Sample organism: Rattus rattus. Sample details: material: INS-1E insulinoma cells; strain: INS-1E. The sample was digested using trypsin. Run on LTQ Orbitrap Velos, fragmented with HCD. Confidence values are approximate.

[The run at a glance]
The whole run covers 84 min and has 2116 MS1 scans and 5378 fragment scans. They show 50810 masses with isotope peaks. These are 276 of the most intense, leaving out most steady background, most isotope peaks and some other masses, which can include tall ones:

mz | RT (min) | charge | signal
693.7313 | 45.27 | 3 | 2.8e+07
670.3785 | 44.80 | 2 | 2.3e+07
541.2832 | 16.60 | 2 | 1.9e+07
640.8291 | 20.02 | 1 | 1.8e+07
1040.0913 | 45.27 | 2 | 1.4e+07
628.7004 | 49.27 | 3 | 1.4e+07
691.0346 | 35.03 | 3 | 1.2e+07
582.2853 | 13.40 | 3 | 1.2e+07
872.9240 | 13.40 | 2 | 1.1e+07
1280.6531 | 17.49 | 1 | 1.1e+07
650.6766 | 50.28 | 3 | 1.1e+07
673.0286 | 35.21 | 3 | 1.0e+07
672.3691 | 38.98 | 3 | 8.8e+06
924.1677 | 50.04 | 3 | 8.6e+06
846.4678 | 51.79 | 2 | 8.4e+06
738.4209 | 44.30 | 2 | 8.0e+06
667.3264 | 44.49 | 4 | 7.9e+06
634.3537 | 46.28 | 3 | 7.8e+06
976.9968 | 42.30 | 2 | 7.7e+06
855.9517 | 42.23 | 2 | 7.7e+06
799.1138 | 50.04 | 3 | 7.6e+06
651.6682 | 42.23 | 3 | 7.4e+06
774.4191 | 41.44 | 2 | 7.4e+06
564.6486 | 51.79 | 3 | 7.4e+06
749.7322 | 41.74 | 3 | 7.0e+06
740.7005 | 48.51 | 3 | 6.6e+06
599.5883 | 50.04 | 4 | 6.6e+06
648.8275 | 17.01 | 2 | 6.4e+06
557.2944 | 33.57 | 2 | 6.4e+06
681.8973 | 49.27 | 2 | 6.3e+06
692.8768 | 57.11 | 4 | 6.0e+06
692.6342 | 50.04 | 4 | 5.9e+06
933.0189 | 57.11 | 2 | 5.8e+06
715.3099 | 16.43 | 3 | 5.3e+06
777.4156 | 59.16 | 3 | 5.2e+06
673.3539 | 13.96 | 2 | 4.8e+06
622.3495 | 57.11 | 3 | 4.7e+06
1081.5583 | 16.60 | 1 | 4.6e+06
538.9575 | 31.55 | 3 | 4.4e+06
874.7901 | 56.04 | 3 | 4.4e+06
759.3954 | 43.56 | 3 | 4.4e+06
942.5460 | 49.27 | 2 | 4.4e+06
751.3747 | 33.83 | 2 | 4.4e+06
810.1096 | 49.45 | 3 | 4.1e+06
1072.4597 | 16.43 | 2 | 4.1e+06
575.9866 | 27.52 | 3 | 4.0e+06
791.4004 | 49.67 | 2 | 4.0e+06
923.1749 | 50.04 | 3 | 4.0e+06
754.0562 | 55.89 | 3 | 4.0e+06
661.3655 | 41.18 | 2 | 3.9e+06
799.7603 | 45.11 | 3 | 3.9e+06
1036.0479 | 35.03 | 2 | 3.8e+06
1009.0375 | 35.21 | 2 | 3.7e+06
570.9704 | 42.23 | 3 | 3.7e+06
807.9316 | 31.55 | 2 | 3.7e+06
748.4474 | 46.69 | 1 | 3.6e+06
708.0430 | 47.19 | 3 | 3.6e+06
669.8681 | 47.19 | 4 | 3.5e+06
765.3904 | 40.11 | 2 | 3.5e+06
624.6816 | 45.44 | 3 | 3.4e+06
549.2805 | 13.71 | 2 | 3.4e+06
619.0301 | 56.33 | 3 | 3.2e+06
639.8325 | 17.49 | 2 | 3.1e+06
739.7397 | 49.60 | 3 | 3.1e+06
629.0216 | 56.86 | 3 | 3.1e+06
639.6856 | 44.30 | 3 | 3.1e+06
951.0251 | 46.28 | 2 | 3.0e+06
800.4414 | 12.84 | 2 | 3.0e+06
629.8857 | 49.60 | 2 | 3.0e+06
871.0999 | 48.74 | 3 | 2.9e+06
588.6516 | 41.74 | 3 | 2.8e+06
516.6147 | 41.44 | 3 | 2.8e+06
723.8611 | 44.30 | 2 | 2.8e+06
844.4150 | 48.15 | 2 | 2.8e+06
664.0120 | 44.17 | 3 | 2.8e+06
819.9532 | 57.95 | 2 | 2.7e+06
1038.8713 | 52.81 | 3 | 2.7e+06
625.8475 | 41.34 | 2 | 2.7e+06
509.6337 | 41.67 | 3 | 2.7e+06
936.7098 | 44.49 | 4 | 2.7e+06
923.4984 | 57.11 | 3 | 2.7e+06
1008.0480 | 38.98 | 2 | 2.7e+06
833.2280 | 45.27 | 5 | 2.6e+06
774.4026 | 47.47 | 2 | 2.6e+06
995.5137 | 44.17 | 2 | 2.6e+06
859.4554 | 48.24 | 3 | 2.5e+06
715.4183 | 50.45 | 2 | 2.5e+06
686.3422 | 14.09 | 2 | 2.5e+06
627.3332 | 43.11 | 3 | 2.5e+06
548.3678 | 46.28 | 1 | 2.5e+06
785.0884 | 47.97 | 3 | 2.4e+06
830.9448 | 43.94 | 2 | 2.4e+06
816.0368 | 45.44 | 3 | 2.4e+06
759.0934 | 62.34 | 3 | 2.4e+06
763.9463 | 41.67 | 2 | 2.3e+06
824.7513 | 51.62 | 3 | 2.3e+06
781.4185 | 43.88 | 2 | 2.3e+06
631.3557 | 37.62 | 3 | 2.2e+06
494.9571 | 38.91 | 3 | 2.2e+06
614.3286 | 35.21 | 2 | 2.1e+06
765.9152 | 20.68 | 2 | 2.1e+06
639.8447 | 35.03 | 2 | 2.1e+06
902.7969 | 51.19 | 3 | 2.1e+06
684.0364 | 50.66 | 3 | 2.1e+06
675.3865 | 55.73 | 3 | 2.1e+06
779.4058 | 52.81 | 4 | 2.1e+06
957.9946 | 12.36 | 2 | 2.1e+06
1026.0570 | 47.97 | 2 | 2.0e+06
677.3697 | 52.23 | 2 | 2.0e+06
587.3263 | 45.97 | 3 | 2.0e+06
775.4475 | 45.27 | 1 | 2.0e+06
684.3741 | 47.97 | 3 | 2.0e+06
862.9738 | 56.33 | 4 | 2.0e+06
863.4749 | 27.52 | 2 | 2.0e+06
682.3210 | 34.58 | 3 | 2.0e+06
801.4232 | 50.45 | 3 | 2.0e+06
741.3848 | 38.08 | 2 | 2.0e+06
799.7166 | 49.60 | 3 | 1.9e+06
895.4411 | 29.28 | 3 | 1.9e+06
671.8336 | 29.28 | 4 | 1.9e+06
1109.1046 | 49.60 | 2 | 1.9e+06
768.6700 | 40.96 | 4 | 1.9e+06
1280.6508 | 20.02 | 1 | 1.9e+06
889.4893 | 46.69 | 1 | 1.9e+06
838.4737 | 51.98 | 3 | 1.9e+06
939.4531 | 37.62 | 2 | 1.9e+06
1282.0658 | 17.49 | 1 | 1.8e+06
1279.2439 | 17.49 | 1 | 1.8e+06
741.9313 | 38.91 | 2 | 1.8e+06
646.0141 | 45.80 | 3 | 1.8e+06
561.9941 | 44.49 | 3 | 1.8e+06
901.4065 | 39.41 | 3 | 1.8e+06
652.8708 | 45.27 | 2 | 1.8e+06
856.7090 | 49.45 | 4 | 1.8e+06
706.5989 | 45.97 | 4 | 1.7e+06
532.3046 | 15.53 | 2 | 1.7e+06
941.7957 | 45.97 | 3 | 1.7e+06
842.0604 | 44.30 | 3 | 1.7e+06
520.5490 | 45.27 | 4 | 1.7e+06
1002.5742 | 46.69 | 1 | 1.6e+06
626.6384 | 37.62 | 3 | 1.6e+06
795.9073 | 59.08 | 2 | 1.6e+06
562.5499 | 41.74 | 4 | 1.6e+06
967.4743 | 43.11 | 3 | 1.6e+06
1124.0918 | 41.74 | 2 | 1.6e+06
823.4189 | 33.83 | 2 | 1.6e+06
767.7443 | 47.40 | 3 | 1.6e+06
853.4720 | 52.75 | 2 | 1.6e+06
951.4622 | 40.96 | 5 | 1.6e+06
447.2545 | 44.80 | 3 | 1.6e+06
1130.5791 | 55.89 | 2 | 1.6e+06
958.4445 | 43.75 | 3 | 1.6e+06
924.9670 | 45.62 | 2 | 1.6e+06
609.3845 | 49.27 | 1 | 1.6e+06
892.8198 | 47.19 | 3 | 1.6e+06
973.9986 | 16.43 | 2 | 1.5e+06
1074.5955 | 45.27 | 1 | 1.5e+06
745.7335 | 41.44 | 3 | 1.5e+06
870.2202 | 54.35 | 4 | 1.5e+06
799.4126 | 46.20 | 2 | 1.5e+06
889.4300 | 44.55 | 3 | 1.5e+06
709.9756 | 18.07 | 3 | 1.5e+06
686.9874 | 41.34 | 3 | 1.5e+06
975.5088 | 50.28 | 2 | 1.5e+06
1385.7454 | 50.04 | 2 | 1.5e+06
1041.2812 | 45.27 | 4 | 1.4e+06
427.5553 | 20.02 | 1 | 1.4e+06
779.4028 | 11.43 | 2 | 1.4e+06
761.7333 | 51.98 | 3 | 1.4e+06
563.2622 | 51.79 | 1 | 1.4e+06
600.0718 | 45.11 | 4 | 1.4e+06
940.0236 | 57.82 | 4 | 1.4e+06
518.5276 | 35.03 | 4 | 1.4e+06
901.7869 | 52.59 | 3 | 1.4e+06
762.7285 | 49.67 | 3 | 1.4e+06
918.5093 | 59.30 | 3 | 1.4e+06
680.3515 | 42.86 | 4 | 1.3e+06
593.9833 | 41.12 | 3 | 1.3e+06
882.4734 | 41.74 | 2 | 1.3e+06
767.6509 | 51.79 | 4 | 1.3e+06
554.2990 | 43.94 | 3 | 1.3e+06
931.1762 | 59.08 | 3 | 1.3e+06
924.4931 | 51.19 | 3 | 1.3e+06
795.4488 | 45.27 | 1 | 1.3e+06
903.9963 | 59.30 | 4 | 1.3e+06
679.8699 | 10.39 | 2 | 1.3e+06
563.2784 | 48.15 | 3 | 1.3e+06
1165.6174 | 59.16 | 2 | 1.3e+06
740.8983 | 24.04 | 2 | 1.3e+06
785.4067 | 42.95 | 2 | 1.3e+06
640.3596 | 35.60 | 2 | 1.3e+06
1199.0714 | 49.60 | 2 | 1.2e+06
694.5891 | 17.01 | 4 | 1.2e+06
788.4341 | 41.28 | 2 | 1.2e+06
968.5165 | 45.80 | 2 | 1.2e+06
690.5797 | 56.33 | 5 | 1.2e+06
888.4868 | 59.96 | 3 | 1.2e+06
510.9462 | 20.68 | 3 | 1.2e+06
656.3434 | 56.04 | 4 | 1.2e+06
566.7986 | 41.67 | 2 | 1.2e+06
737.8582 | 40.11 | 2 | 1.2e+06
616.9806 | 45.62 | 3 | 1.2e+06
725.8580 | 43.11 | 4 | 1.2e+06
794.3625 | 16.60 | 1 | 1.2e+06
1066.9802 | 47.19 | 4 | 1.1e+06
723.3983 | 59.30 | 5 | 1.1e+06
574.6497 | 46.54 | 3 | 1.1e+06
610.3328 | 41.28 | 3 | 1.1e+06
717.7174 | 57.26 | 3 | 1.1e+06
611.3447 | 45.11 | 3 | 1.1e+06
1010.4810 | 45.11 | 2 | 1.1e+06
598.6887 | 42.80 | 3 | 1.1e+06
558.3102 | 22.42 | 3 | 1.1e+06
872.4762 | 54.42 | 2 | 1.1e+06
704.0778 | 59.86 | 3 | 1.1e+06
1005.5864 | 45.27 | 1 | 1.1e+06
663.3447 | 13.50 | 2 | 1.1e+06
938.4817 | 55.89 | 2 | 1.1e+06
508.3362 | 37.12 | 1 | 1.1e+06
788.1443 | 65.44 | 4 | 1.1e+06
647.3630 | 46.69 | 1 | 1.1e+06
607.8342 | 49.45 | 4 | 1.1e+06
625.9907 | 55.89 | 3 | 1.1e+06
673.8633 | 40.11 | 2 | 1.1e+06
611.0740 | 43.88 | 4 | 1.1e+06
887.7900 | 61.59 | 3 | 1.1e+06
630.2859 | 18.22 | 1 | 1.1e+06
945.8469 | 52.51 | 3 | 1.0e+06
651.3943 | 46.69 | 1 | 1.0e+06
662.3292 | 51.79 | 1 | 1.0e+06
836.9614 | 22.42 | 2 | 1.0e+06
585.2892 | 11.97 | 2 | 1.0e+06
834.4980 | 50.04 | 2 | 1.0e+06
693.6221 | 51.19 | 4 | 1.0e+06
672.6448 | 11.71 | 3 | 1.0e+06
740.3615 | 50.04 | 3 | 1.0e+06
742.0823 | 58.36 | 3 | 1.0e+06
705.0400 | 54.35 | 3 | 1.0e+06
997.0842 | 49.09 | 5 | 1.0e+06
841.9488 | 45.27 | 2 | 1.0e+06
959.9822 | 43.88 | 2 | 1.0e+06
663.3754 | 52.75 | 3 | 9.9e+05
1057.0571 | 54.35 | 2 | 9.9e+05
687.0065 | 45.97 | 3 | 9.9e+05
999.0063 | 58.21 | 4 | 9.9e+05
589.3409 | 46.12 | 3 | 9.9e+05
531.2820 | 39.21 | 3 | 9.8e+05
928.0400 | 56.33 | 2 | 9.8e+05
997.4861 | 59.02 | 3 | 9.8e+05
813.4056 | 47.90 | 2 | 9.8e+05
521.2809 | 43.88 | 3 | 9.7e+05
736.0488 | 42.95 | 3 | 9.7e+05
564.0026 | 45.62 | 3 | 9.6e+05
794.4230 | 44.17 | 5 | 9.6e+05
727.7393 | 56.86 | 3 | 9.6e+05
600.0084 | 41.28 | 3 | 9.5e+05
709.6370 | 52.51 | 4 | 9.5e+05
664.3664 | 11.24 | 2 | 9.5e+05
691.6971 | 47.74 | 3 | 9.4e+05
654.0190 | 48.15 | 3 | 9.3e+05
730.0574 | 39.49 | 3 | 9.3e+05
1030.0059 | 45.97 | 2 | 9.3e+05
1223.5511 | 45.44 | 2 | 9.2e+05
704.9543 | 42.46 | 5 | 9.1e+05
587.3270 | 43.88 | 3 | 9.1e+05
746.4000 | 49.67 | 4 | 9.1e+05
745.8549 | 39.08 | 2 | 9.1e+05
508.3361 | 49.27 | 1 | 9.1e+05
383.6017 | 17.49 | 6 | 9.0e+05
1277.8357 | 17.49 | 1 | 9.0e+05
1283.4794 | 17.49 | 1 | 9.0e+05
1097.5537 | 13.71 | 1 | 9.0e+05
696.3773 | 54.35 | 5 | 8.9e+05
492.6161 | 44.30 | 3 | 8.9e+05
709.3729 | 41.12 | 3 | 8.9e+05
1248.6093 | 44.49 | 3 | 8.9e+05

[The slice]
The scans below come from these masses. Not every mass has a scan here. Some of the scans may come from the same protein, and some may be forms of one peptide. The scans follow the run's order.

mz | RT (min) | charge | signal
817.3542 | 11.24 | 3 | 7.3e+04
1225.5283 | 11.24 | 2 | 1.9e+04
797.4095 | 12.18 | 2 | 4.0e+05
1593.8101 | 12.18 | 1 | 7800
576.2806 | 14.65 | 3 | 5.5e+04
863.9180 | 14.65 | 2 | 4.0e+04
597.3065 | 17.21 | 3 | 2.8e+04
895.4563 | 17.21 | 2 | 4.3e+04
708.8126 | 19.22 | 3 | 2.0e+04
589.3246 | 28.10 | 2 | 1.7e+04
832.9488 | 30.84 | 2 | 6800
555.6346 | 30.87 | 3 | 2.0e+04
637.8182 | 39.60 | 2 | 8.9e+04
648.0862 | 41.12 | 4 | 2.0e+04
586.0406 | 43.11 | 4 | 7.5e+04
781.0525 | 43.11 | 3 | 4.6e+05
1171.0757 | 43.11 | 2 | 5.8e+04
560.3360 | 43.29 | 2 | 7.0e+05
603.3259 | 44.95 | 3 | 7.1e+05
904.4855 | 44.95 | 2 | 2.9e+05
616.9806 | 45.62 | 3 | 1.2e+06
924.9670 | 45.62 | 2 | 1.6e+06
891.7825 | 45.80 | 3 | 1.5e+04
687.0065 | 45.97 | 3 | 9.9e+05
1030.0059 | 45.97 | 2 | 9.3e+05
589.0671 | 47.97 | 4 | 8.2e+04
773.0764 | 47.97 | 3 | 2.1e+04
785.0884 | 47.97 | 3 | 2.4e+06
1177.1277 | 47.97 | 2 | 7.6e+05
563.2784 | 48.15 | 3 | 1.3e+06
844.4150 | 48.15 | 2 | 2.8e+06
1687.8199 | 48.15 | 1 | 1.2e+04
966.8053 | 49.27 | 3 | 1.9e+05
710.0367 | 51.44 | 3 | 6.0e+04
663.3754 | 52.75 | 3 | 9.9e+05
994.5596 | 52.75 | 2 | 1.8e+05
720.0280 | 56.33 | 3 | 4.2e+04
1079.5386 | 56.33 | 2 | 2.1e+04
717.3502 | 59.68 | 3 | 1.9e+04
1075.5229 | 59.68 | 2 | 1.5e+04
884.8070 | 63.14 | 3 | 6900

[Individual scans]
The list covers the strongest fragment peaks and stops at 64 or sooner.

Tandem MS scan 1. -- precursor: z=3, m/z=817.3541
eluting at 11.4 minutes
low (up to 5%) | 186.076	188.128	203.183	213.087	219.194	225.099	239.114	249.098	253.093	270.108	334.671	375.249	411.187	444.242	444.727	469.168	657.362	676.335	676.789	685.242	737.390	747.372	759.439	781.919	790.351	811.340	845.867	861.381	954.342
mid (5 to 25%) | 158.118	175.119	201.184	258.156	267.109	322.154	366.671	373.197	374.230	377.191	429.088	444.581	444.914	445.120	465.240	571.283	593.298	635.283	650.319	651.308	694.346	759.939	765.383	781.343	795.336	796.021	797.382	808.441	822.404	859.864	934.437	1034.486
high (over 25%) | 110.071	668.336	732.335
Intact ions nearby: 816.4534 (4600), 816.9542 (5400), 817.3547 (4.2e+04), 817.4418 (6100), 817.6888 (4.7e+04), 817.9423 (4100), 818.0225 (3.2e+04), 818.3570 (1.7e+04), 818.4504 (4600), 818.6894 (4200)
Proposed peptides:
1) [+304.2054]-C[+57.0215]QTAGPDSESDHEPPSEM[+15.9949]R 0.99
Ions assigned: imm H = 110.071, y1 = 175.119, y2-CH4SO = 258.156, internal GPD = 270.108, y2 = 322.154, y6-CH4SO^2 = 334.671, y6^2 = 366.671, internal EPPS = 411.187, b1 = 465.240, internal ESDH = 469.168, y5-CH4SO = 571.283, b2 = 593.298, y5 = 635.283, y6-CH4SO = 668.336, b3-H2O = 676.335, b3 = 694.346, y6 = 732.335, a4 = 737.390, b4-H2O = 747.372, b4 = 765.383, b12^2 = 795.336, prec-CH4SO^3 = 796.021, y7-CH4SO = 797.382, prec-H2O^3 = 811.340, b5 = 822.404, b13^2 = 859.864, y7 = 861.381, y8-CH4SO = 934.437, b7 = 1034.486

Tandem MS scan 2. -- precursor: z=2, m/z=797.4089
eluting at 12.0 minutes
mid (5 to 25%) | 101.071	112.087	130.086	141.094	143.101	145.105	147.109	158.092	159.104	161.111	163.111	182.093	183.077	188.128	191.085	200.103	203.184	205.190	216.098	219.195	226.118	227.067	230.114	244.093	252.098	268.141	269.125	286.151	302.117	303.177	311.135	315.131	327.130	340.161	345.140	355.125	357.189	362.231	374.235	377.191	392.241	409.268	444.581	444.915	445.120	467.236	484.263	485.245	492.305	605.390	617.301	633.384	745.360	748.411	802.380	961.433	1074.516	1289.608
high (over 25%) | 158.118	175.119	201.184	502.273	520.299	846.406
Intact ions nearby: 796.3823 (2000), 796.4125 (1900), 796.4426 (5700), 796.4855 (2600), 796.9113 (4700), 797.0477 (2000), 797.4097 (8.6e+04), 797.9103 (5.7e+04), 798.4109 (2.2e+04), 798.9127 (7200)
Proposed peptides:
1) [+304.2054]-SQLDTQDQAQR 0.99
Ions assigned: imm Q = 101.071, imm R-NH3 = 112.087, y1-NH3 = 158.092, y1 = 175.119, internal QA = 200.103, internal QD-CO = 216.098, internal TQ = 230.114, internal QD = 244.093, y2-NH3 = 286.151, y2 = 303.177, internal DQA = 315.131, internal DTQ-H2O = 327.130, internal DTQ = 345.140, y3-NH3 = 357.189, b1 = 392.241, y4-H2O = 484.263, y4-NH3 = 485.245, a2 = 492.305, y4 = 502.273, b2 = 520.299, a3 = 605.390, y5 = 617.301, b3 = 633.384, y6 = 745.360, b4 = 748.411, y7 = 846.406, y8 = 961.433, y9 = 1074.516

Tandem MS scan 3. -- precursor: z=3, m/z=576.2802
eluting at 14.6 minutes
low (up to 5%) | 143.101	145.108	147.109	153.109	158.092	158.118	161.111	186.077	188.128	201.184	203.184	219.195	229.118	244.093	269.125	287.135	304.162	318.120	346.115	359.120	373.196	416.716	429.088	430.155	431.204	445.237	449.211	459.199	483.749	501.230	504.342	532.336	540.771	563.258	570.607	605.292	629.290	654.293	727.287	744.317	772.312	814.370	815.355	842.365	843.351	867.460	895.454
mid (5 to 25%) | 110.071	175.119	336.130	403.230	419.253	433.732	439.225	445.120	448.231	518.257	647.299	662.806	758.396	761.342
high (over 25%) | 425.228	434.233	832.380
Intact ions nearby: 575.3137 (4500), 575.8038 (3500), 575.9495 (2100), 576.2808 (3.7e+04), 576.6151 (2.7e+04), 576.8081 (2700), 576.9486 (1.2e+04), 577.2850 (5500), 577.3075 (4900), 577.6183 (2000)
Proposed peptides:
1) [+304.2054]-NID[-18.0106]EHANEDVER 0.55
2) [+304.2054]-NIDE[-18.0106]HANEDVER 0.30
The doubt is over which residue is modified.
Ions assigned (top candidate): imm H = 110.071, y1-NH3 = 158.092, y1 = 175.119, internal VE = 229.118, internal NE = 244.093, y2-NH3 = 287.135, y2 = 304.162, internal NED = 359.120, y3 = 403.230, b1 = 419.253, internal ANED = 430.155, b5-H2O^2 = 439.225, b5^2 = 448.231, b6^2 = 483.749, y4-NH3 = 501.230, a2 = 504.342, y4 = 518.257, b2 = 532.336, b7^2 = 540.771, prec-NH3^3 = 570.607, b8^2 = 605.292, y5-H2O = 629.290, y5 = 647.299, b9-NH3^2 = 654.293, b9^2 = 662.806, y6-NH3 = 744.317, b4 = 758.396, y6 = 761.342, y7-H2O = 814.370, y7-NH3 = 815.355, y7 = 832.380, a5 = 867.460, b5 = 895.454

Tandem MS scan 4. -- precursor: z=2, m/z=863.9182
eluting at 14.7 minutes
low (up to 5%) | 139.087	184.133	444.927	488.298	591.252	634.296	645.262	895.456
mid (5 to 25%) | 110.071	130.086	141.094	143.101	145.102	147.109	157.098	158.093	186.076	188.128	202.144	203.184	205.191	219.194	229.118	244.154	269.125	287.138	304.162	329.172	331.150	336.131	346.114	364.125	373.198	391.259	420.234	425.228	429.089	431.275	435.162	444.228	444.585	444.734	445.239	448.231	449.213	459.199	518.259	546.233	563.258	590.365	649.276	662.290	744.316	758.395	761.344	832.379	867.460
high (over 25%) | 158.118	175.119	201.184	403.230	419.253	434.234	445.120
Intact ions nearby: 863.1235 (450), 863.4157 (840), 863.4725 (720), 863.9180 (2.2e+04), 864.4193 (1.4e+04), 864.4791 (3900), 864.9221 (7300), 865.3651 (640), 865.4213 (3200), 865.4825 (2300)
Proposed peptides:
1) [+304.2054]-NID[-18.0106]EHANEDVER 0.55
2) [+304.2054]-NIDE[-18.0106]HANEDVER 0.30
The doubt is over which residue is modified.
Ions assigned (top candidate): imm H = 110.071, y1-NH3 = 158.093, y1 = 175.119, y2-NH3 = 287.138, y2 = 304.162, internal D[-18.0106]EH-H2O = 346.114, internal D[-18.0106]EH = 364.125, a1 = 391.259, y3 = 403.230, b1 = 419.253, internal D[-18.0106]EHA = 435.162, y4 = 518.259, y6-NH3 = 744.316, b4 = 758.395, y6 = 761.344, y7 = 832.379, a5 = 867.460, b5 = 895.456

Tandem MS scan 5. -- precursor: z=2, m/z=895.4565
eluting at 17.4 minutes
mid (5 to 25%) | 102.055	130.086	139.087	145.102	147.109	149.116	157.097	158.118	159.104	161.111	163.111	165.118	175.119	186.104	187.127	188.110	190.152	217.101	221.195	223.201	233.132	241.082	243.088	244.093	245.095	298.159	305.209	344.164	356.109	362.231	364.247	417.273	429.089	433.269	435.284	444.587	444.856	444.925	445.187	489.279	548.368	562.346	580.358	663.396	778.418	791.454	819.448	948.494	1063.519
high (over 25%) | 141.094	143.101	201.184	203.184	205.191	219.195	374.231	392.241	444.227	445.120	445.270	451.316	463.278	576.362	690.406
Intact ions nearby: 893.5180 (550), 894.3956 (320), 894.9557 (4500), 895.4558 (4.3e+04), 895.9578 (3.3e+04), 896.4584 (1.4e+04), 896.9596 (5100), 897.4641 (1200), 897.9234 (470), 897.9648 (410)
Proposed peptides:
1) [+304.2054]-SALNEEDM[+15.9949]EK[+304.2054] 0.99
Ions assigned: imm E = 102.055, whole tag = 305.209, a1 = 364.247, b1 = 392.241, a2 = 435.284, b2-H2O = 445.270, y1 = 451.316, b2 = 463.278, a3 = 548.368, y2-H2O = 562.346, b3 = 576.362, y2 = 580.358, y3-CH4SO = 663.396, b4 = 690.406, y4-CH4SO = 778.418, a5 = 791.454, b5 = 819.448, b6 = 948.494, b7 = 1063.519

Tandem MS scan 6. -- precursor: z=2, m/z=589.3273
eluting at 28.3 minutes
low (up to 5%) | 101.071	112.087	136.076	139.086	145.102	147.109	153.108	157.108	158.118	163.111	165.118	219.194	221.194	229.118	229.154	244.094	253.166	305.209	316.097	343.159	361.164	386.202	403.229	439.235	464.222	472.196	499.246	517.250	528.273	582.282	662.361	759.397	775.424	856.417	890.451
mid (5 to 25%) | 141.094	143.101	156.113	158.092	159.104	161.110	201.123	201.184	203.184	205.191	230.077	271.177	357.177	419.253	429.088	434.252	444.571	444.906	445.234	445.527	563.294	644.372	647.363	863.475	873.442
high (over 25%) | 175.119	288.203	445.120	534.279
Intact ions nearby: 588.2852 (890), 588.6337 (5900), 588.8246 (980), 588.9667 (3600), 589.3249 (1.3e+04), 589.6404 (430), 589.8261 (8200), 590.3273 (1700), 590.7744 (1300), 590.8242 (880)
Proposed peptides:
1) [+304.2054]-NDLNELR 0.99
Ions assigned: imm R-NH3 = 112.087, y1-H2O = 157.108, y1-NH3 = 158.092, y1 = 175.119, y2-NH3 = 271.177, y2 = 288.203, whole tag = 305.209, internal DLN = 343.159, internal LNE = 357.177, b1 = 419.253, internal DLNE = 472.196, b2-NH3 = 517.250, b2 = 534.279, y5 = 644.372, b3 = 647.363, y6 = 759.397, b5 = 890.451

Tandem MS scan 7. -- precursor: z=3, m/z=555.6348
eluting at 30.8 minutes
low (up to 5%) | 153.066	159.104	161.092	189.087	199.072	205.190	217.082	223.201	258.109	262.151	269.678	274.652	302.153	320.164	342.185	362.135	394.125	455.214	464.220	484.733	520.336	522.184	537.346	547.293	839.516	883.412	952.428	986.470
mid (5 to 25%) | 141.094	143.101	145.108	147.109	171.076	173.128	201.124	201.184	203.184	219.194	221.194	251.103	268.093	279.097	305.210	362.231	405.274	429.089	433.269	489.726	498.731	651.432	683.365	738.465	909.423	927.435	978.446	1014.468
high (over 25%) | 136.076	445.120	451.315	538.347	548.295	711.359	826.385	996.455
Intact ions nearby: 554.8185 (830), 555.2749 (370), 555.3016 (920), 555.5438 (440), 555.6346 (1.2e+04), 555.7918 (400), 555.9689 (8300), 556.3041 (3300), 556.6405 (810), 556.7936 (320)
Proposed peptides:
1) [+304.2054]-GADYDTSLSK[+304.2054] 0.99
Ions assigned: imm Y = 136.076, internal TS-CO = 161.092, internal TS-H2O = 171.076, internal SL-CO = 173.128, internal TS = 189.087, internal DT-H2O = 199.072, internal SL = 201.124, internal DT = 217.082, internal DY-CO = 251.103, y2^2 = 269.678, internal DY = 279.097, whole tag = 305.210, b1 = 362.231, internal DYD = 394.125, a2 = 405.274, b2 = 433.269, y1 = 451.315, y2-H2O = 520.336, y2 = 538.347, b3 = 548.295, y3 = 651.432, a4 = 683.365, b4 = 711.359, y4 = 738.465, b5 = 826.385, y5 = 839.516, b6-H2O = 909.423, b6 = 927.435, a7 = 986.470, b7-H2O = 996.455, b7 = 1014.468

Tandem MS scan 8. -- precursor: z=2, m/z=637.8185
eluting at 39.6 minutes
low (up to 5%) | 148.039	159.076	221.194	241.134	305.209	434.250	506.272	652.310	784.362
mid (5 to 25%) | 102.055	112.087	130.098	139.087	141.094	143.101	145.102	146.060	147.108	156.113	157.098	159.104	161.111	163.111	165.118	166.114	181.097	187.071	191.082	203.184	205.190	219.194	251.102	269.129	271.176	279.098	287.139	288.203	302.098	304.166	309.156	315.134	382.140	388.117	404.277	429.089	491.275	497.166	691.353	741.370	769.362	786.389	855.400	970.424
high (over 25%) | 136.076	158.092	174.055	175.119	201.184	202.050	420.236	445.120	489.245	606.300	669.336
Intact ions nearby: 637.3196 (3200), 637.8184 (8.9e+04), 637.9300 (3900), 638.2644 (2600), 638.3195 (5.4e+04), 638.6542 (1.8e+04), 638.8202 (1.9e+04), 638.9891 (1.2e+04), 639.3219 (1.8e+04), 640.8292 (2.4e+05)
Proposed peptides:
1) [+304.2054]-DADYW[+31.9898]LR 0.90
Ions assigned: imm R-NH3 = 112.087, imm Y = 136.076, y1-NH3 = 158.092, internal AD-CO = 159.076, y1 = 175.119, internal AD = 187.071, internal DY-CO = 251.102, y2-NH3 = 271.176, internal DY = 279.098, y2 = 288.203, whole tag = 305.209, internal YW[+31.9898] = 382.140, b1 = 420.236, y3-NH3 = 489.245, b2 = 491.275, internal DYW[+31.9898] = 497.166, y3 = 506.272, b3 = 606.300, y4-NH3 = 652.310, y4 = 669.336, a4 = 741.370, b4 = 769.362, y5 = 784.362, y6 = 855.400

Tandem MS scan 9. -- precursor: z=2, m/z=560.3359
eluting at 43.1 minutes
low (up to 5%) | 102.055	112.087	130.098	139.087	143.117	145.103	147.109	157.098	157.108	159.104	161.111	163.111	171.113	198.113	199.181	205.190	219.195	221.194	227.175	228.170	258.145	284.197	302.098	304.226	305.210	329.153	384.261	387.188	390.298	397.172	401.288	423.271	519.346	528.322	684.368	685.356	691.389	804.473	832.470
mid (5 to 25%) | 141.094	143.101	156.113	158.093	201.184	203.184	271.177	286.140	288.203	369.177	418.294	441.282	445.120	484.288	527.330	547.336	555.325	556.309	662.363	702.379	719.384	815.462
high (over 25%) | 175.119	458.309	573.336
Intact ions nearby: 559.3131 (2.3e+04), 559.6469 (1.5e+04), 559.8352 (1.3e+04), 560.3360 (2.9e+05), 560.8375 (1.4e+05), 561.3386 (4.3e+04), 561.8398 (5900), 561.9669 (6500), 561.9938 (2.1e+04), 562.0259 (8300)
Proposed peptides:
1) [+304.2054]-EEVGLIR 0.70
Ions assigned: imm E = 102.055, imm R-NH3 = 112.087, internal GL-CO = 143.117, internal VG = 157.098, y1-H2O = 157.108, y1-NH3 = 158.093, internal GL = 171.113, y1 = 175.119, internal LI-CO = 199.181, internal LI = 227.175, y2-NH3 = 271.177, internal GLI = 284.197, internal EVG = 286.140, y2 = 288.203, whole tag = 305.210, y3-NH3 = 384.261, y3 = 401.288, y4-NH3 = 441.282, y4 = 458.309, b3 = 662.363, a4 = 691.389, b4 = 719.384, a5 = 804.473, b5 = 832.470

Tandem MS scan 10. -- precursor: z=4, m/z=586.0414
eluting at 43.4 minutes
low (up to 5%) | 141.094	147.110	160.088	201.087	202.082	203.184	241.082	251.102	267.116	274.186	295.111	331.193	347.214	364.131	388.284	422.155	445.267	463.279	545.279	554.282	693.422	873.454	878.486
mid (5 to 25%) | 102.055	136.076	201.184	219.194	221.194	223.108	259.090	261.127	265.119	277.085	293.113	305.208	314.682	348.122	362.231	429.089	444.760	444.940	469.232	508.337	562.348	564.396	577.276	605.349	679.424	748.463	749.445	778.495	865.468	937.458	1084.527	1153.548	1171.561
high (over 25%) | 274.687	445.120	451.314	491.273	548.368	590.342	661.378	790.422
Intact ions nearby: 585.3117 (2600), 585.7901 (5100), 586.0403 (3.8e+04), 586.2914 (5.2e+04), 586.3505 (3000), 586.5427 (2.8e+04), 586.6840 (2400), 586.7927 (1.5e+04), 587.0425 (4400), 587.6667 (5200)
Proposed peptides:
1) [+304.2054]-GEVAEM[+15.9949]FSYEESNPK[+304.2054] 0.99
Ions assigned: imm E = 102.055, imm Y = 136.076, internal AE = 201.087, internal SN = 202.082, internal SY-CO = 223.108, internal EE-H2O = 241.082, internal SY = 251.102, internal EE = 259.090, internal YE-CO = 265.119, internal M[+15.9949]F-CO = 267.116, y2^2 = 274.687, internal EM[+15.9949] = 277.085, internal YE = 293.113, internal M[+15.9949]F = 295.111, whole tag = 305.208, internal AEM[+15.9949] = 348.122, b1 = 362.231, internal YEE = 422.155, y1 = 451.314, a2 = 463.279, b2 = 491.273, y2 = 548.368, a3 = 562.348, y7-NH3^2 = 577.276, b3 = 590.342, b4 = 661.378, y4 = 749.445, b5 = 790.422, b6-CH4SO = 873.454, y5 = 878.486, b6 = 937.458, b7 = 1084.527, b8-H2O = 1153.548, b8 = 1171.561

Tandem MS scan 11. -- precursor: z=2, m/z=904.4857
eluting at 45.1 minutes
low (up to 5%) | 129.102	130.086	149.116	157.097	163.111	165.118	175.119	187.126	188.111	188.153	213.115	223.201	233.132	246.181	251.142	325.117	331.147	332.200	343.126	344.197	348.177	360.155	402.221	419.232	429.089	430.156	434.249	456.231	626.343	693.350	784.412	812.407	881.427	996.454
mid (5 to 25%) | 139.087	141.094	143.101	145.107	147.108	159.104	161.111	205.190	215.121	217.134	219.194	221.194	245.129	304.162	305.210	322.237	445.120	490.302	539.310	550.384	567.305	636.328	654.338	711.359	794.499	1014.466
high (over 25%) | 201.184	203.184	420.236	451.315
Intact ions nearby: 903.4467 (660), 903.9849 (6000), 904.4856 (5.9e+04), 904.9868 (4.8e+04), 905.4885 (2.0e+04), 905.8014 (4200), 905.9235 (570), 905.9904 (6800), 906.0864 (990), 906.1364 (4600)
Proposed peptides:
1) [+304.2054]-DFSGTSDPFVK[+304.2054] 0.99
Ions assigned: whole tag = 305.210, internal PFV = 344.197, internal DPF = 360.155, b1 = 420.236, y1 = 451.315, a2 = 539.310, y2 = 550.384, b2 = 567.305, a3 = 626.343, b3-H2O = 636.328, b3 = 654.338, b4-H2O = 693.350, b4 = 711.359, a5 = 784.412, y4 = 794.499, b5 = 812.407, b6-H2O = 881.427, b7-H2O = 996.454, b7 = 1014.466

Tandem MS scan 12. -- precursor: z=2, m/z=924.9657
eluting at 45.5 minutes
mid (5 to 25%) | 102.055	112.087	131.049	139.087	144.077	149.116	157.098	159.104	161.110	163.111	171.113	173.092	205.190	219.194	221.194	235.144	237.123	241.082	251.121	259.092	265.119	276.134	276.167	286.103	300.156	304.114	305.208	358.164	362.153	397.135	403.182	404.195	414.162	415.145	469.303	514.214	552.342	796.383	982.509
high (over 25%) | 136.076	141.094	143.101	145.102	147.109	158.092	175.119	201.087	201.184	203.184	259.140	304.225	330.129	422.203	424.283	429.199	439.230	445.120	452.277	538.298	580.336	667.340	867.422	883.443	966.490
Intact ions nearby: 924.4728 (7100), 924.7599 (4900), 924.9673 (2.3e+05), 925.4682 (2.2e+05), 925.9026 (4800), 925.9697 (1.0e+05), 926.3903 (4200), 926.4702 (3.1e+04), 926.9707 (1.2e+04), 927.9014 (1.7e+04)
Proposed peptides:
1) [+304.2054]-FQSTDVAEEVYTR 0.99
Ions assigned: imm E = 102.055, imm R-NH3 = 112.087, imm Y = 136.076, y1-NH3 = 158.092, internal VA = 171.113, internal AE-CO = 173.092, y1 = 175.119, internal AE = 201.087, internal YT-CO = 237.123, internal EE-H2O = 241.082, internal EE = 259.092, y2-NH3 = 259.140, internal YT = 265.119, y2 = 276.167, internal STD-H2O = 286.103, internal VAE = 300.156, internal STD = 304.114, whole tag = 305.208, internal AEE = 330.129, internal EEV = 358.164, internal STDV = 403.182, y3-NH3 = 422.203, a1 = 424.283, internal VAEE = 429.199, y3 = 439.230, b1 = 452.277, y4 = 538.298, a2 = 552.342, b2 = 580.336, y5 = 667.340, y6 = 796.383, y7 = 867.422, b5 = 883.443, y8 = 966.490, b6 = 982.509

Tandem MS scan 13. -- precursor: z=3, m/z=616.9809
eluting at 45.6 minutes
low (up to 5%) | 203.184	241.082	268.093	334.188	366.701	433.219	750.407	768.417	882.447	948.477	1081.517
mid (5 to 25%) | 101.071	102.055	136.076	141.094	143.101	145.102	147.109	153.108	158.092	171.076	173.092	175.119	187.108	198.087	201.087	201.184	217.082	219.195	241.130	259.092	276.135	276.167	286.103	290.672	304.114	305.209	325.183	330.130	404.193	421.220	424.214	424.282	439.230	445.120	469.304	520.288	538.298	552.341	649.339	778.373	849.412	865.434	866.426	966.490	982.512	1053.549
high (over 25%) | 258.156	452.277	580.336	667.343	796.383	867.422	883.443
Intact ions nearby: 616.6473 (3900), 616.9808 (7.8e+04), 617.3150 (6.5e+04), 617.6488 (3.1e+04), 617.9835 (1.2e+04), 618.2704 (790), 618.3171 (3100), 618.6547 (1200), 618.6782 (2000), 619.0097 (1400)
Same neutral mass as scan 12, in a different charge state and at about the same time. The peaks in common include that scan's y1, y2, y3, y4, y5, y6, y7 and y8.
Proposed peptides:
1) [+304.2054]-FQSTDVAEEVYTR 0.99
Ions assigned: imm Q = 101.071, imm E = 102.055, imm Y = 136.076, y1-NH3 = 158.092, internal AE-CO = 173.092, y1 = 175.119, internal AE = 201.087, internal TD = 217.082, internal EE-H2O = 241.082, y2-H2O = 258.156, internal EE = 259.092, y2 = 276.167, internal STD-H2O = 286.103, internal STD = 304.114, whole tag = 305.209, internal AEE = 330.130, y3-H2O = 421.220, a1 = 424.282, y3 = 439.230, b1 = 452.277, y4-H2O = 520.288, y4 = 538.298, a2 = 552.341, b2 = 580.336, y5 = 667.343, b4-H2O = 750.407, b4 = 768.417, y6-H2O = 778.373, y6 = 796.383, y7-H2O = 849.412, b5-H2O = 865.434, b5-NH3 = 866.426, y7 = 867.422, b5 = 883.443, y8-H2O = 948.477, y8 = 966.490, b6 = 982.512, b7 = 1053.549, y9 = 1081.517

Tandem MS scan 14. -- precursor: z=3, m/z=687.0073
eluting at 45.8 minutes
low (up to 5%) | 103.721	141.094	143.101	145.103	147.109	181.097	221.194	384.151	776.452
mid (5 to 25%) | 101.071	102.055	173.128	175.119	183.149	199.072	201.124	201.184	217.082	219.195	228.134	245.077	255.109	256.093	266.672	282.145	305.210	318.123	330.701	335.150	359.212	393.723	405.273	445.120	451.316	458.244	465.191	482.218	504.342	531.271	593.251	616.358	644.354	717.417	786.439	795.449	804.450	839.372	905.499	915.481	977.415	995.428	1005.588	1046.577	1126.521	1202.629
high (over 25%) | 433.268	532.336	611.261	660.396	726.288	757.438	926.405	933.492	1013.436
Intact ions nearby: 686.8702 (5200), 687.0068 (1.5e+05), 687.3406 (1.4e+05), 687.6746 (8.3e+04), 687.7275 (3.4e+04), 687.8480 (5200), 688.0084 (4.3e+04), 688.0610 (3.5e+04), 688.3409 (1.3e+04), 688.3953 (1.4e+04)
Proposed peptides:
1) [+304.2054]-QVQGSEISSIDEFC[+57.0215]R 0.99
Ions assigned: imm Q = 101.071, imm E = 102.055, internal IS-CO = 173.128, y1 = 175.119, internal SE-H2O = 199.072, internal IS = 201.124, internal SE = 217.082, internal VQ = 228.134, internal DE = 245.077, whole tag = 305.210, y2-NH3 = 318.123, y2 = 335.150, a1 = 405.273, b1 = 433.268, y3-NH3 = 465.191, y3 = 482.218, a2 = 504.342, b2 = 532.336, y4-H2O = 593.251, y4 = 611.261, b3 = 660.396, b4 = 717.417, y5 = 726.288, a5 = 776.452, b5-H2O = 786.439, b5 = 804.450, y6 = 839.372, a6 = 905.499, b6-H2O = 915.481, y7 = 926.405, b6 = 933.492, y8-H2O = 995.428, y8 = 1013.436, b7 = 1046.577, y9 = 1126.521, b9-H2O = 1202.629

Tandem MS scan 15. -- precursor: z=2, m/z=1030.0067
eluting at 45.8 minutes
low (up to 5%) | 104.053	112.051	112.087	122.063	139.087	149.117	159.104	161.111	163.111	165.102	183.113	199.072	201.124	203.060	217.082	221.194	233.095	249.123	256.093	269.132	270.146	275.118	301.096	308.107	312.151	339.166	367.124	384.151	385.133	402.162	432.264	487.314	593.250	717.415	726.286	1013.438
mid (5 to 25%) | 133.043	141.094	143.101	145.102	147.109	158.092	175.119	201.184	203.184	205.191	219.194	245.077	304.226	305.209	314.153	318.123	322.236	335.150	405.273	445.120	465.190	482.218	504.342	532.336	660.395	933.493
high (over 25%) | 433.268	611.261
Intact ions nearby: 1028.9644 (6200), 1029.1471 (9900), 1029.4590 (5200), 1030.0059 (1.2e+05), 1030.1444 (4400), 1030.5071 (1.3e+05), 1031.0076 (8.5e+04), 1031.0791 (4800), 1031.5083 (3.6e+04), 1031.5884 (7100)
The same neutral mass as scan 14, in a different charge state and at about the same time. The peaks in common include scan 14's b4, b6, y1, y2, y3, y4, y5 and y8.
Proposed peptides:
1) [+304.2054]-QVQGSEISSIDEFC[+57.0215]R 0.99
Ions assigned: imm R-NH3 = 112.087, imm C(cam) = 133.043, y1-NH3 = 158.092, y1 = 175.119, internal IS-H2O = 183.113, internal SE-H2O = 199.072, internal IS = 201.124, internal SE = 217.082, internal DE = 245.077, whole tag = 305.209, internal FC[+57.0215] = 308.107, y2-NH3 = 318.123, y2 = 335.150, internal QGSE = 402.162, a1 = 405.273, b1 = 433.268, y3-NH3 = 465.190, y3 = 482.218, a2 = 504.342, b2 = 532.336, y4-H2O = 593.250, y4 = 611.261, b3 = 660.395, b4 = 717.415, y5 = 726.286, b6 = 933.493, y8 = 1013.438

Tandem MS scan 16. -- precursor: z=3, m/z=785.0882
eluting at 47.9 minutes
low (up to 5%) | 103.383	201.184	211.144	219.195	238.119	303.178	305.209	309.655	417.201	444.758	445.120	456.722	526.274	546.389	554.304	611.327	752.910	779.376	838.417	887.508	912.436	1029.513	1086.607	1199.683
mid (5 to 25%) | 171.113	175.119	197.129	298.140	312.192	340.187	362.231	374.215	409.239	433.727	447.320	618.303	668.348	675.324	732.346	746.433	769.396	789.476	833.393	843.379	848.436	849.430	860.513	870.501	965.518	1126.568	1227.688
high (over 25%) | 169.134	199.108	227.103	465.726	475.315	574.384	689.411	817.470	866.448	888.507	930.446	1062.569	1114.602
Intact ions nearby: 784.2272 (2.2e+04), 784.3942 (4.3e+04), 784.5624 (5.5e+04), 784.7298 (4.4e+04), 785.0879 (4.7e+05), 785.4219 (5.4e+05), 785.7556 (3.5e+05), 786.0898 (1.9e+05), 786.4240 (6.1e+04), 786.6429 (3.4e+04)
Proposed peptides:
1) [+304.2054]-GIVN[+0.9840]GAAPELPVPTGGPM[+15.9949]AGAR 0.90
2) [+304.2054]-GIVN[+0.9840]GAAPELPVPTGGP[+15.9949]MAGAR 0.10
The doubt is over which residue is modified.
Ions assigned (top candidate): internal PV-CO = 169.134, internal PT-CO = 171.113, y1 = 175.119, internal PV = 197.129, internal PT = 199.108, internal LP = 211.144, internal PE = 227.103, internal APE = 298.140, y3 = 303.178, whole tag = 305.209, y6^2 = 309.655, internal PEL = 340.187, b1 = 362.231, y4 = 374.215, y9^2 = 417.201, y10-CH4SO^2 = 433.727, a2 = 447.320, y10-H2O^2 = 456.722, y10^2 = 465.726, b2 = 475.315, a3 = 546.389, y6-CH4SO = 554.304, b3 = 574.384, y13-H2O^2 = 611.327, y6 = 618.303, y8-CH4SO = 668.348, y7 = 675.324, b4 = 689.411, y8 = 732.346, b5 = 746.433, y9-CH4SO = 769.396, a6 = 789.476, b6 = 817.470, y9 = 833.393, a7 = 860.513, y10-CH4SO = 866.448, b7-H2O = 870.501, b7 = 888.507, y10-H2O = 912.436, y10 = 930.446, y11-CH4SO = 965.518, y11 = 1029.513, y12-CH4SO = 1062.569, a9 = 1086.607, b9 = 1114.602, y12 = 1126.568, a10 = 1199.683, b10 = 1227.688

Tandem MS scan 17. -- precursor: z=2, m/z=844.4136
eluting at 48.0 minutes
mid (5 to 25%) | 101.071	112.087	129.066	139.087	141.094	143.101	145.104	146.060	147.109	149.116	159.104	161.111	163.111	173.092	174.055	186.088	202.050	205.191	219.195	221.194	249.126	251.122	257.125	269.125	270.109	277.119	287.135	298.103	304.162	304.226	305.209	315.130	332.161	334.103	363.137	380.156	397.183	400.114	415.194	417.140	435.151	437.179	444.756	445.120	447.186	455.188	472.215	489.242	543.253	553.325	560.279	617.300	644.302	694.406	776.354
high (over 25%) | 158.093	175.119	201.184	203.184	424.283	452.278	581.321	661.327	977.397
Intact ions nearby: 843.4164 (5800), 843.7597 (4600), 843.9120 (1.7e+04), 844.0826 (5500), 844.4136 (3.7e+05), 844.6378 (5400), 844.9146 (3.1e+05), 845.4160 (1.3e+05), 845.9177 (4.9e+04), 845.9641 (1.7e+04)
Proposed peptides:
1) [+304.2054]-FEIW[+31.9898]DTAGQER 0.90
Ions assigned: imm Q = 101.071, imm R-NH3 = 112.087, internal AG = 129.066, y1-NH3 = 158.093, internal TA = 173.092, y1 = 175.119, internal GQ = 186.088, internal AGQ = 257.125, y2-NH3 = 287.135, y2 = 304.162, whole tag = 305.209, internal GQE = 315.130, internal IW[+31.9898] = 332.161, internal W[+31.9898]D = 334.103, y3-NH3 = 415.194, internal W[+31.9898]DT-H2O = 417.140, a1 = 424.283, internal W[+31.9898]DT = 435.151, internal IW[+31.9898]D = 447.186, b1 = 452.278, y4-NH3 = 472.215, y4 = 489.242, y5-NH3 = 543.253, a2 = 553.325, y5 = 560.279, b2 = 581.321, y6-NH3 = 644.302, y6 = 661.327, b3 = 694.406, y7 = 776.354, y8-NH3 = 977.397

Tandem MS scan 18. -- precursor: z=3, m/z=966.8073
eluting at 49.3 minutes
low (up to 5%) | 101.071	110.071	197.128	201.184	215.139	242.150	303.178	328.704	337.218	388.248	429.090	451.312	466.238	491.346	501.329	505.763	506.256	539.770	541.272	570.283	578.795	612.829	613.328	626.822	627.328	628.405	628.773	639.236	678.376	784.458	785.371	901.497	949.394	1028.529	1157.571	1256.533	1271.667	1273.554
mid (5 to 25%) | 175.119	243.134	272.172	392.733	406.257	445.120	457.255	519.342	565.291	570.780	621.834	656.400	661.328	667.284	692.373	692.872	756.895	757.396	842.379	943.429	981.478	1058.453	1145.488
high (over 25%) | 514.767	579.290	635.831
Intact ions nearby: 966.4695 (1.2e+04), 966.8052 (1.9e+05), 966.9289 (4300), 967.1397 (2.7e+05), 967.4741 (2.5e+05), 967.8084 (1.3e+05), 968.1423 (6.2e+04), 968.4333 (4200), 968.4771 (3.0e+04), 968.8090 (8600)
Proposed peptides:
1) [+304.2054]-C[+57.0215]TYENVSGGLQQGAGWRLSPEER 0.60
Ions assigned: imm Q = 101.071, y1 = 175.119, y9^2 = 565.291, y13^2 = 757.396

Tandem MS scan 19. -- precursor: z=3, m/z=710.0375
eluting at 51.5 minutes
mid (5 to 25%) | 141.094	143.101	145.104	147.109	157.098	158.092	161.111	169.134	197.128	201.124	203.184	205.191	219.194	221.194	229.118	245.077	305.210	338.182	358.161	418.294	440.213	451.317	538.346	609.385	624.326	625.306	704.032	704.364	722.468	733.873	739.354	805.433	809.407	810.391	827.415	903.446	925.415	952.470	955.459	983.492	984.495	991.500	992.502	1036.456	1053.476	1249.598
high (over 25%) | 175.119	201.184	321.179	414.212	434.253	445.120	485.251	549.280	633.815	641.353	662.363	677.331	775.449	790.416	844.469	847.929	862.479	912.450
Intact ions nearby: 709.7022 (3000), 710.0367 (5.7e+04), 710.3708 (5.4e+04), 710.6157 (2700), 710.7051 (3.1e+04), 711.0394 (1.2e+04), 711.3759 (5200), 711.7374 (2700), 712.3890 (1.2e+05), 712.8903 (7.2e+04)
Proposed peptides:
1) [+304.2054]-EDLLSPVQDADRFYR 0.99
Ions assigned: y1-NH3 = 158.092, internal PV-CO = 169.134, y1 = 175.119, internal PV = 197.128, internal LS = 201.124, internal DL = 229.118, whole tag = 305.210, y4^2 = 321.179, y2 = 338.182, y6^2 = 414.212, b1 = 434.253, internal PVQD = 440.213, y3 = 485.251, b2 = 549.280, y4-NH3 = 624.326, y10-NH3^2 = 625.306, y10^2 = 633.815, y4 = 641.353, b3 = 662.363, y11^2 = 677.331, prec-H2O^3 = 704.032, prec-NH3^3 = 704.364, y12^2 = 733.873, y5-NH3 = 739.354, b4 = 775.449, y13^2 = 790.416, y6-H2O = 809.407, y6-NH3 = 810.391, y6 = 827.415, b5-H2O = 844.469, y14^2 = 847.929, b5 = 862.479, y7-NH3 = 925.415, y8-NH3 = 1053.476, y10-NH3 = 1249.598

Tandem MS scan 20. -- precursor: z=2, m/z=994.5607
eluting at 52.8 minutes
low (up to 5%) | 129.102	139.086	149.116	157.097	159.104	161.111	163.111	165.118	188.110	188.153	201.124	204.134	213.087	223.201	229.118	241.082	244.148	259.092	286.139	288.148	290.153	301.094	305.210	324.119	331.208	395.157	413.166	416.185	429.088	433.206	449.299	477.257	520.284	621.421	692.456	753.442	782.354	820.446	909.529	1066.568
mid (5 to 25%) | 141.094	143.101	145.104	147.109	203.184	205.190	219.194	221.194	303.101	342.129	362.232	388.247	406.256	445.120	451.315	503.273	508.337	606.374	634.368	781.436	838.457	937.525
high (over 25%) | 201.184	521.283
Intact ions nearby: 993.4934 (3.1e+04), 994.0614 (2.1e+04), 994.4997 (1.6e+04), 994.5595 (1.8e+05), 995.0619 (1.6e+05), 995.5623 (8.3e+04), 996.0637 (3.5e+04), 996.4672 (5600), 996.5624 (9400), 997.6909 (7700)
Proposed peptides:
1) [+304.2054]-TDIFGVEETAIGK[+304.2054] 0.99
Ions assigned: internal GV-CO = 129.102, internal GV = 157.097, internal DI-CO = 201.124, internal DI = 229.118, internal EE-H2O = 241.082, internal EE = 259.092, internal GVE = 286.139, whole tag = 305.210, b1 = 406.256, internal DIFG = 433.206, y1 = 451.315, b2-H2O = 503.273, y2 = 508.337, b2 = 521.283, a3 = 606.374, y3 = 621.421, b3 = 634.368, y4 = 692.456, a4 = 753.442, b4 = 781.436, b5-H2O = 820.446, b5 = 838.457, a6 = 909.529, b6 = 937.525, b7 = 1066.568

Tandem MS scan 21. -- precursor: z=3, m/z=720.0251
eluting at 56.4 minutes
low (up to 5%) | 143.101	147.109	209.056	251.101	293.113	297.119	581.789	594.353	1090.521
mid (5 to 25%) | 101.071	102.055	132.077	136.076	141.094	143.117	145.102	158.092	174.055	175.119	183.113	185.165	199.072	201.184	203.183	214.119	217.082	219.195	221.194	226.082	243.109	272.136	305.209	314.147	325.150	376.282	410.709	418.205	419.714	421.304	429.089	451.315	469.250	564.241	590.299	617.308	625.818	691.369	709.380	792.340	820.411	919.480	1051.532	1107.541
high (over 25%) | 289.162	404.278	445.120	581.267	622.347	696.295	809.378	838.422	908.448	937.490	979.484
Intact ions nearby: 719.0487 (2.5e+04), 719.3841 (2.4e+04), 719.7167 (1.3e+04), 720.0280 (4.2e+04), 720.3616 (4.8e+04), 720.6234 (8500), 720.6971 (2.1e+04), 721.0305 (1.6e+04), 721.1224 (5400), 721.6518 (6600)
Proposed peptides:
1) [+304.2054]-VW[+31.9898]SEVNQAVLDYENR 0.90
Ions assigned: imm Q = 101.071, imm E = 102.055, imm Y = 136.076, y1-NH3 = 158.092, y1 = 175.119, internal SE-H2O = 199.072, internal VN = 214.119, internal SE = 217.082, internal NQ = 243.109, y2-NH3 = 272.136, y2 = 289.162, internal YE = 293.113, whole tag = 305.209, internal NQA = 314.147, a1 = 376.282, b1 = 404.278, y3 = 418.205, y4-NH3 = 564.241, y4 = 581.267, a2 = 594.353, b2 = 622.347, b3-H2O = 691.369, y5 = 696.295, b3 = 709.380, y6 = 809.378, b4-H2O = 820.411, b4 = 838.422, y7 = 908.448, b5-H2O = 919.480, b5 = 937.490, y8 = 979.484, b6 = 1051.532, y9-NH3 = 1090.521, y9 = 1107.541

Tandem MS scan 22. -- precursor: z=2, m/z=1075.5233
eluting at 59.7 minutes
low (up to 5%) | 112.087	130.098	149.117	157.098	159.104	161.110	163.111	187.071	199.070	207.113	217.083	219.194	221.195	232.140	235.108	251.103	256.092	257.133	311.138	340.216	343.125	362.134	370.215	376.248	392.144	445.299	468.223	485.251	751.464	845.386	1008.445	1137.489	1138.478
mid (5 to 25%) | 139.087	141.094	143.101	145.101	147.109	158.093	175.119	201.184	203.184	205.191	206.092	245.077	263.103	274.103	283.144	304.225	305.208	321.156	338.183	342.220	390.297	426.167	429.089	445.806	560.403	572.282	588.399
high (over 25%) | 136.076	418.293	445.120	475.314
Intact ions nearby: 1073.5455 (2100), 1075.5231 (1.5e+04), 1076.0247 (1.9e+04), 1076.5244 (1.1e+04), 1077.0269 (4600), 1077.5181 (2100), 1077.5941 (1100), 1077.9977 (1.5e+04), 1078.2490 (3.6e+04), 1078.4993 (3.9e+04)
Proposed peptides:
1) [+304.2054]-LGIYFDEYSGESFYR 0.99
Ions assigned: imm R-NH3 = 112.087, imm Y = 136.076, y1-NH3 = 158.093, y1 = 175.119, internal SGE-H2O = 256.092, internal SGE = 274.103, whole tag = 305.208, y2-NH3 = 321.156, y2 = 338.183, a1 = 390.297, internal FDE = 392.144, b1 = 418.293, internal YFD = 426.167, y3-NH3 = 468.223, b2 = 475.314, y3 = 485.251, a3 = 560.403, y4 = 572.282, b3 = 588.399, b4 = 751.464, y7 = 845.386, y8 = 1008.445, y9 = 1137.489, y9 13C = 1138.478

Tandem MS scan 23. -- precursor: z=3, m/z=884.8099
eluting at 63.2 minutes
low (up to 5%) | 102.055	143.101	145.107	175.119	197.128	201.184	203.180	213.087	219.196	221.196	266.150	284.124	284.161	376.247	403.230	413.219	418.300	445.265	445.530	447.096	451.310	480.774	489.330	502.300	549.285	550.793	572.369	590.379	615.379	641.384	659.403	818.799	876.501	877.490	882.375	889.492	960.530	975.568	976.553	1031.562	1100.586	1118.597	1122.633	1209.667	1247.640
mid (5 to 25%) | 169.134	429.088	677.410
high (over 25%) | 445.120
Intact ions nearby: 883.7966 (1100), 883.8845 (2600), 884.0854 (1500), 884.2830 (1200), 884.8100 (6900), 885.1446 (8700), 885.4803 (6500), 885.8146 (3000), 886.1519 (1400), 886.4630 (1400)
Proposed peptides:
1) [+304.2054]-ALTSPDAASEPVSFVNFIVVER 0.99
Ions assigned: imm E = 102.055, y1 = 175.119, internal PVS-H2O = 266.150, internal PDA = 284.124, internal PVS = 284.161, b1 = 376.247, y3 = 403.230, b2 = 489.330, y4 = 502.300, b3-H2O = 572.369, b3 = 590.379, y5 = 615.379, b4-H2O = 659.403, b4 = 677.410, y7 = 876.501, y7 13C = 877.490, b6 = 889.492, b7 = 960.530, y8 = 975.568, b8 = 1031.562, b9-H2O = 1100.586, b9 = 1118.597, y9 = 1122.633, y10 = 1209.667, b10 = 1247.640

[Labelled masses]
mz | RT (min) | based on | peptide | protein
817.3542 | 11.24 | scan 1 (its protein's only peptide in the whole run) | [+304.2054]-C[+57.0215]QTAGPDSESDHEPPSEM[+15.9949]R | Ncapg (rests on one peptide)
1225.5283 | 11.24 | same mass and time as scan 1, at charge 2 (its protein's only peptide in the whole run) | [+304.2054]-C[+57.0215]QTAGPDSESDHEPPSEM[+15.9949]R | Ncapg (rests on one peptide)
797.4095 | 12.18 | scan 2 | [+304.2054]-SQLDTQDQAQR | Rars2
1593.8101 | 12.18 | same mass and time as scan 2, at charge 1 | [+304.2054]-SQLDTQDQAQR | Rars2
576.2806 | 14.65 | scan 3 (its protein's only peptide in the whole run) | [+304.2054]-NID[-18.0106]EHANEDVER (site uncertain) | Rab10 (rests on one peptide)
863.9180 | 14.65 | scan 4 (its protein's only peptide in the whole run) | [+304.2054]-NID[-18.0106]EHANEDVER (site uncertain) | Rab10 (rests on one peptide)
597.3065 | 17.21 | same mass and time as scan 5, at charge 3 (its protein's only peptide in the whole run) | [+304.2054]-SALNEEDM[+15.9949]EK[+304.2054] | Heatr5b (rests on one peptide)
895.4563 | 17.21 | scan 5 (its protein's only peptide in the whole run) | [+304.2054]-SALNEEDM[+15.9949]EK[+304.2054] | Heatr5b (rests on one peptide)
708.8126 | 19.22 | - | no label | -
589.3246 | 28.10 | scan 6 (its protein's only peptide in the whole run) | [+304.2054]-NDLNELR | a variant or close relative of Numa1 (rests on one peptide)
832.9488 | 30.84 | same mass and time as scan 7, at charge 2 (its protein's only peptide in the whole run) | [+304.2054]-GADYDTSLSK[+304.2054] | Ep400 (rests on one peptide)
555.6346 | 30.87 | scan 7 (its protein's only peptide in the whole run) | [+304.2054]-GADYDTSLSK[+304.2054] | Ep400 (rests on one peptide)
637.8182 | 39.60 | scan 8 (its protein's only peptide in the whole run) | [+304.2054]-DADYW[+31.9898]LR | Pi4k2a (rests on one peptide)
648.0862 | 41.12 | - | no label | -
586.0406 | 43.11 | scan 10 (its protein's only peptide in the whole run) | [+304.2054]-GEVAEM[+15.9949]FSYEESNPK[+304.2054] | Hm13 (rests on one peptide)
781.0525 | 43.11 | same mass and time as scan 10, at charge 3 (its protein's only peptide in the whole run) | [+304.2054]-GEVAEM[+15.9949]FSYEESNPK[+304.2054] | Hm13 (rests on one peptide)
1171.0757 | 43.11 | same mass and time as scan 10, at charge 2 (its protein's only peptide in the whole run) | [+304.2054]-GEVAEM[+15.9949]FSYEESNPK[+304.2054] | Hm13 (rests on one peptide)
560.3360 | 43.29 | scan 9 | [+304.2054]-EEVGLIR (uncertain) | Atm, if the peptide is right
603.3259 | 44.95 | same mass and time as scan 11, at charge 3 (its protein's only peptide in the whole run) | [+304.2054]-DFSGTSDPFVK[+304.2054] | Syt7 (rests on one peptide)
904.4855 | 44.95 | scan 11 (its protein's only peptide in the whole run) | [+304.2054]-DFSGTSDPFVK[+304.2054] | Syt7 (rests on one peptide)
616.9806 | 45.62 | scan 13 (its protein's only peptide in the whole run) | [+304.2054]-FQSTDVAEEVYTR | Gda (rests on one peptide)
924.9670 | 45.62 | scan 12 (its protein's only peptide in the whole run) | [+304.2054]-FQSTDVAEEVYTR | Gda (rests on one peptide)
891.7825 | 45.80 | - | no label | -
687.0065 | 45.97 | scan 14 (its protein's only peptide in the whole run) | [+304.2054]-QVQGSEISSIDEFC[+57.0215]R | Vps28 (rests on one peptide)
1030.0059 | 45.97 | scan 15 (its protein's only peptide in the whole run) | [+304.2054]-QVQGSEISSIDEFC[+57.0215]R | Vps28 (rests on one peptide)
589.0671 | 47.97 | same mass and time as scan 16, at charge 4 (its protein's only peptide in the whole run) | [+304.2054]-GIVN[+0.9840]GAAPELPVPTGGPM[+15.9949]AGAR (site uncertain) | Atp6v1b2 (rests on one peptide)
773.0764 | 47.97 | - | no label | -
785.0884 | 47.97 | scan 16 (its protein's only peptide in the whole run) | [+304.2054]-GIVN[+0.9840]GAAPELPVPTGGPM[+15.9949]AGAR (site uncertain) | Atp6v1b2 (rests on one peptide)
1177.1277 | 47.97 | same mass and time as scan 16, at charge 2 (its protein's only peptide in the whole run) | [+304.2054]-GIVN[+0.9840]GAAPELPVPTGGPM[+15.9949]AGAR (site uncertain) | Atp6v1b2 (rests on one peptide)
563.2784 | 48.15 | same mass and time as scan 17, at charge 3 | [+304.2054]-FEIW[+31.9898]DTAGQER | Rab5c
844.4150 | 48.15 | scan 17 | [+304.2054]-FEIW[+31.9898]DTAGQER | Rab5c
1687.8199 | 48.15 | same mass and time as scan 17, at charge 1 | [+304.2054]-FEIW[+31.9898]DTAGQER | Rab5c
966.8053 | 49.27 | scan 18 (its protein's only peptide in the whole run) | [+304.2054]-C[+57.0215]TYENVSGGLQQGAGWRLSPEER (uncertain) | Frs3, if the peptide is right (rests on one peptide)
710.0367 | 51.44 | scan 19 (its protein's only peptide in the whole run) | [+304.2054]-EDLLSPVQDADRFYR | Slitrk5 (rests on one peptide)
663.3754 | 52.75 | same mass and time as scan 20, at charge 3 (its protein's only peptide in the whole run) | [+304.2054]-TDIFGVEETAIGK[+304.2054] | Sf3a1 (rests on one peptide)
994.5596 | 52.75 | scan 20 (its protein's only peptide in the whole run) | [+304.2054]-TDIFGVEETAIGK[+304.2054] | Sf3a1 (rests on one peptide)
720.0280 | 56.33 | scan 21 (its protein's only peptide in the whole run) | [+304.2054]-VW[+31.9898]SEVNQAVLDYENR | Gid8 (rests on one peptide)
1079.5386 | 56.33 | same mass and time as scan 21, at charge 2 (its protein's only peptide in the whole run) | [+304.2054]-VW[+31.9898]SEVNQAVLDYENR | Gid8 (rests on one peptide)
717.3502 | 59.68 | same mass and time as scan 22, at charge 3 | [+304.2054]-LGIYFDEYSGESFYR | Rars2
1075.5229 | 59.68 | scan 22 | [+304.2054]-LGIYFDEYSGESFYR | Rars2
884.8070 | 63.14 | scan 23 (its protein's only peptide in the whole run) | [+304.2054]-ALTSPDAASEPVSFVNFIVVER | Bbs2 (rests on one peptide)

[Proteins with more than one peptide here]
- Scans 2 and 22: 2 peptides of Probable arginine--tRNA ligase, mitochondrial (Rars2, B0BNA3, Rattus norvegicus). These scans cover residues 57-67 and 259-273 of its 578 residues.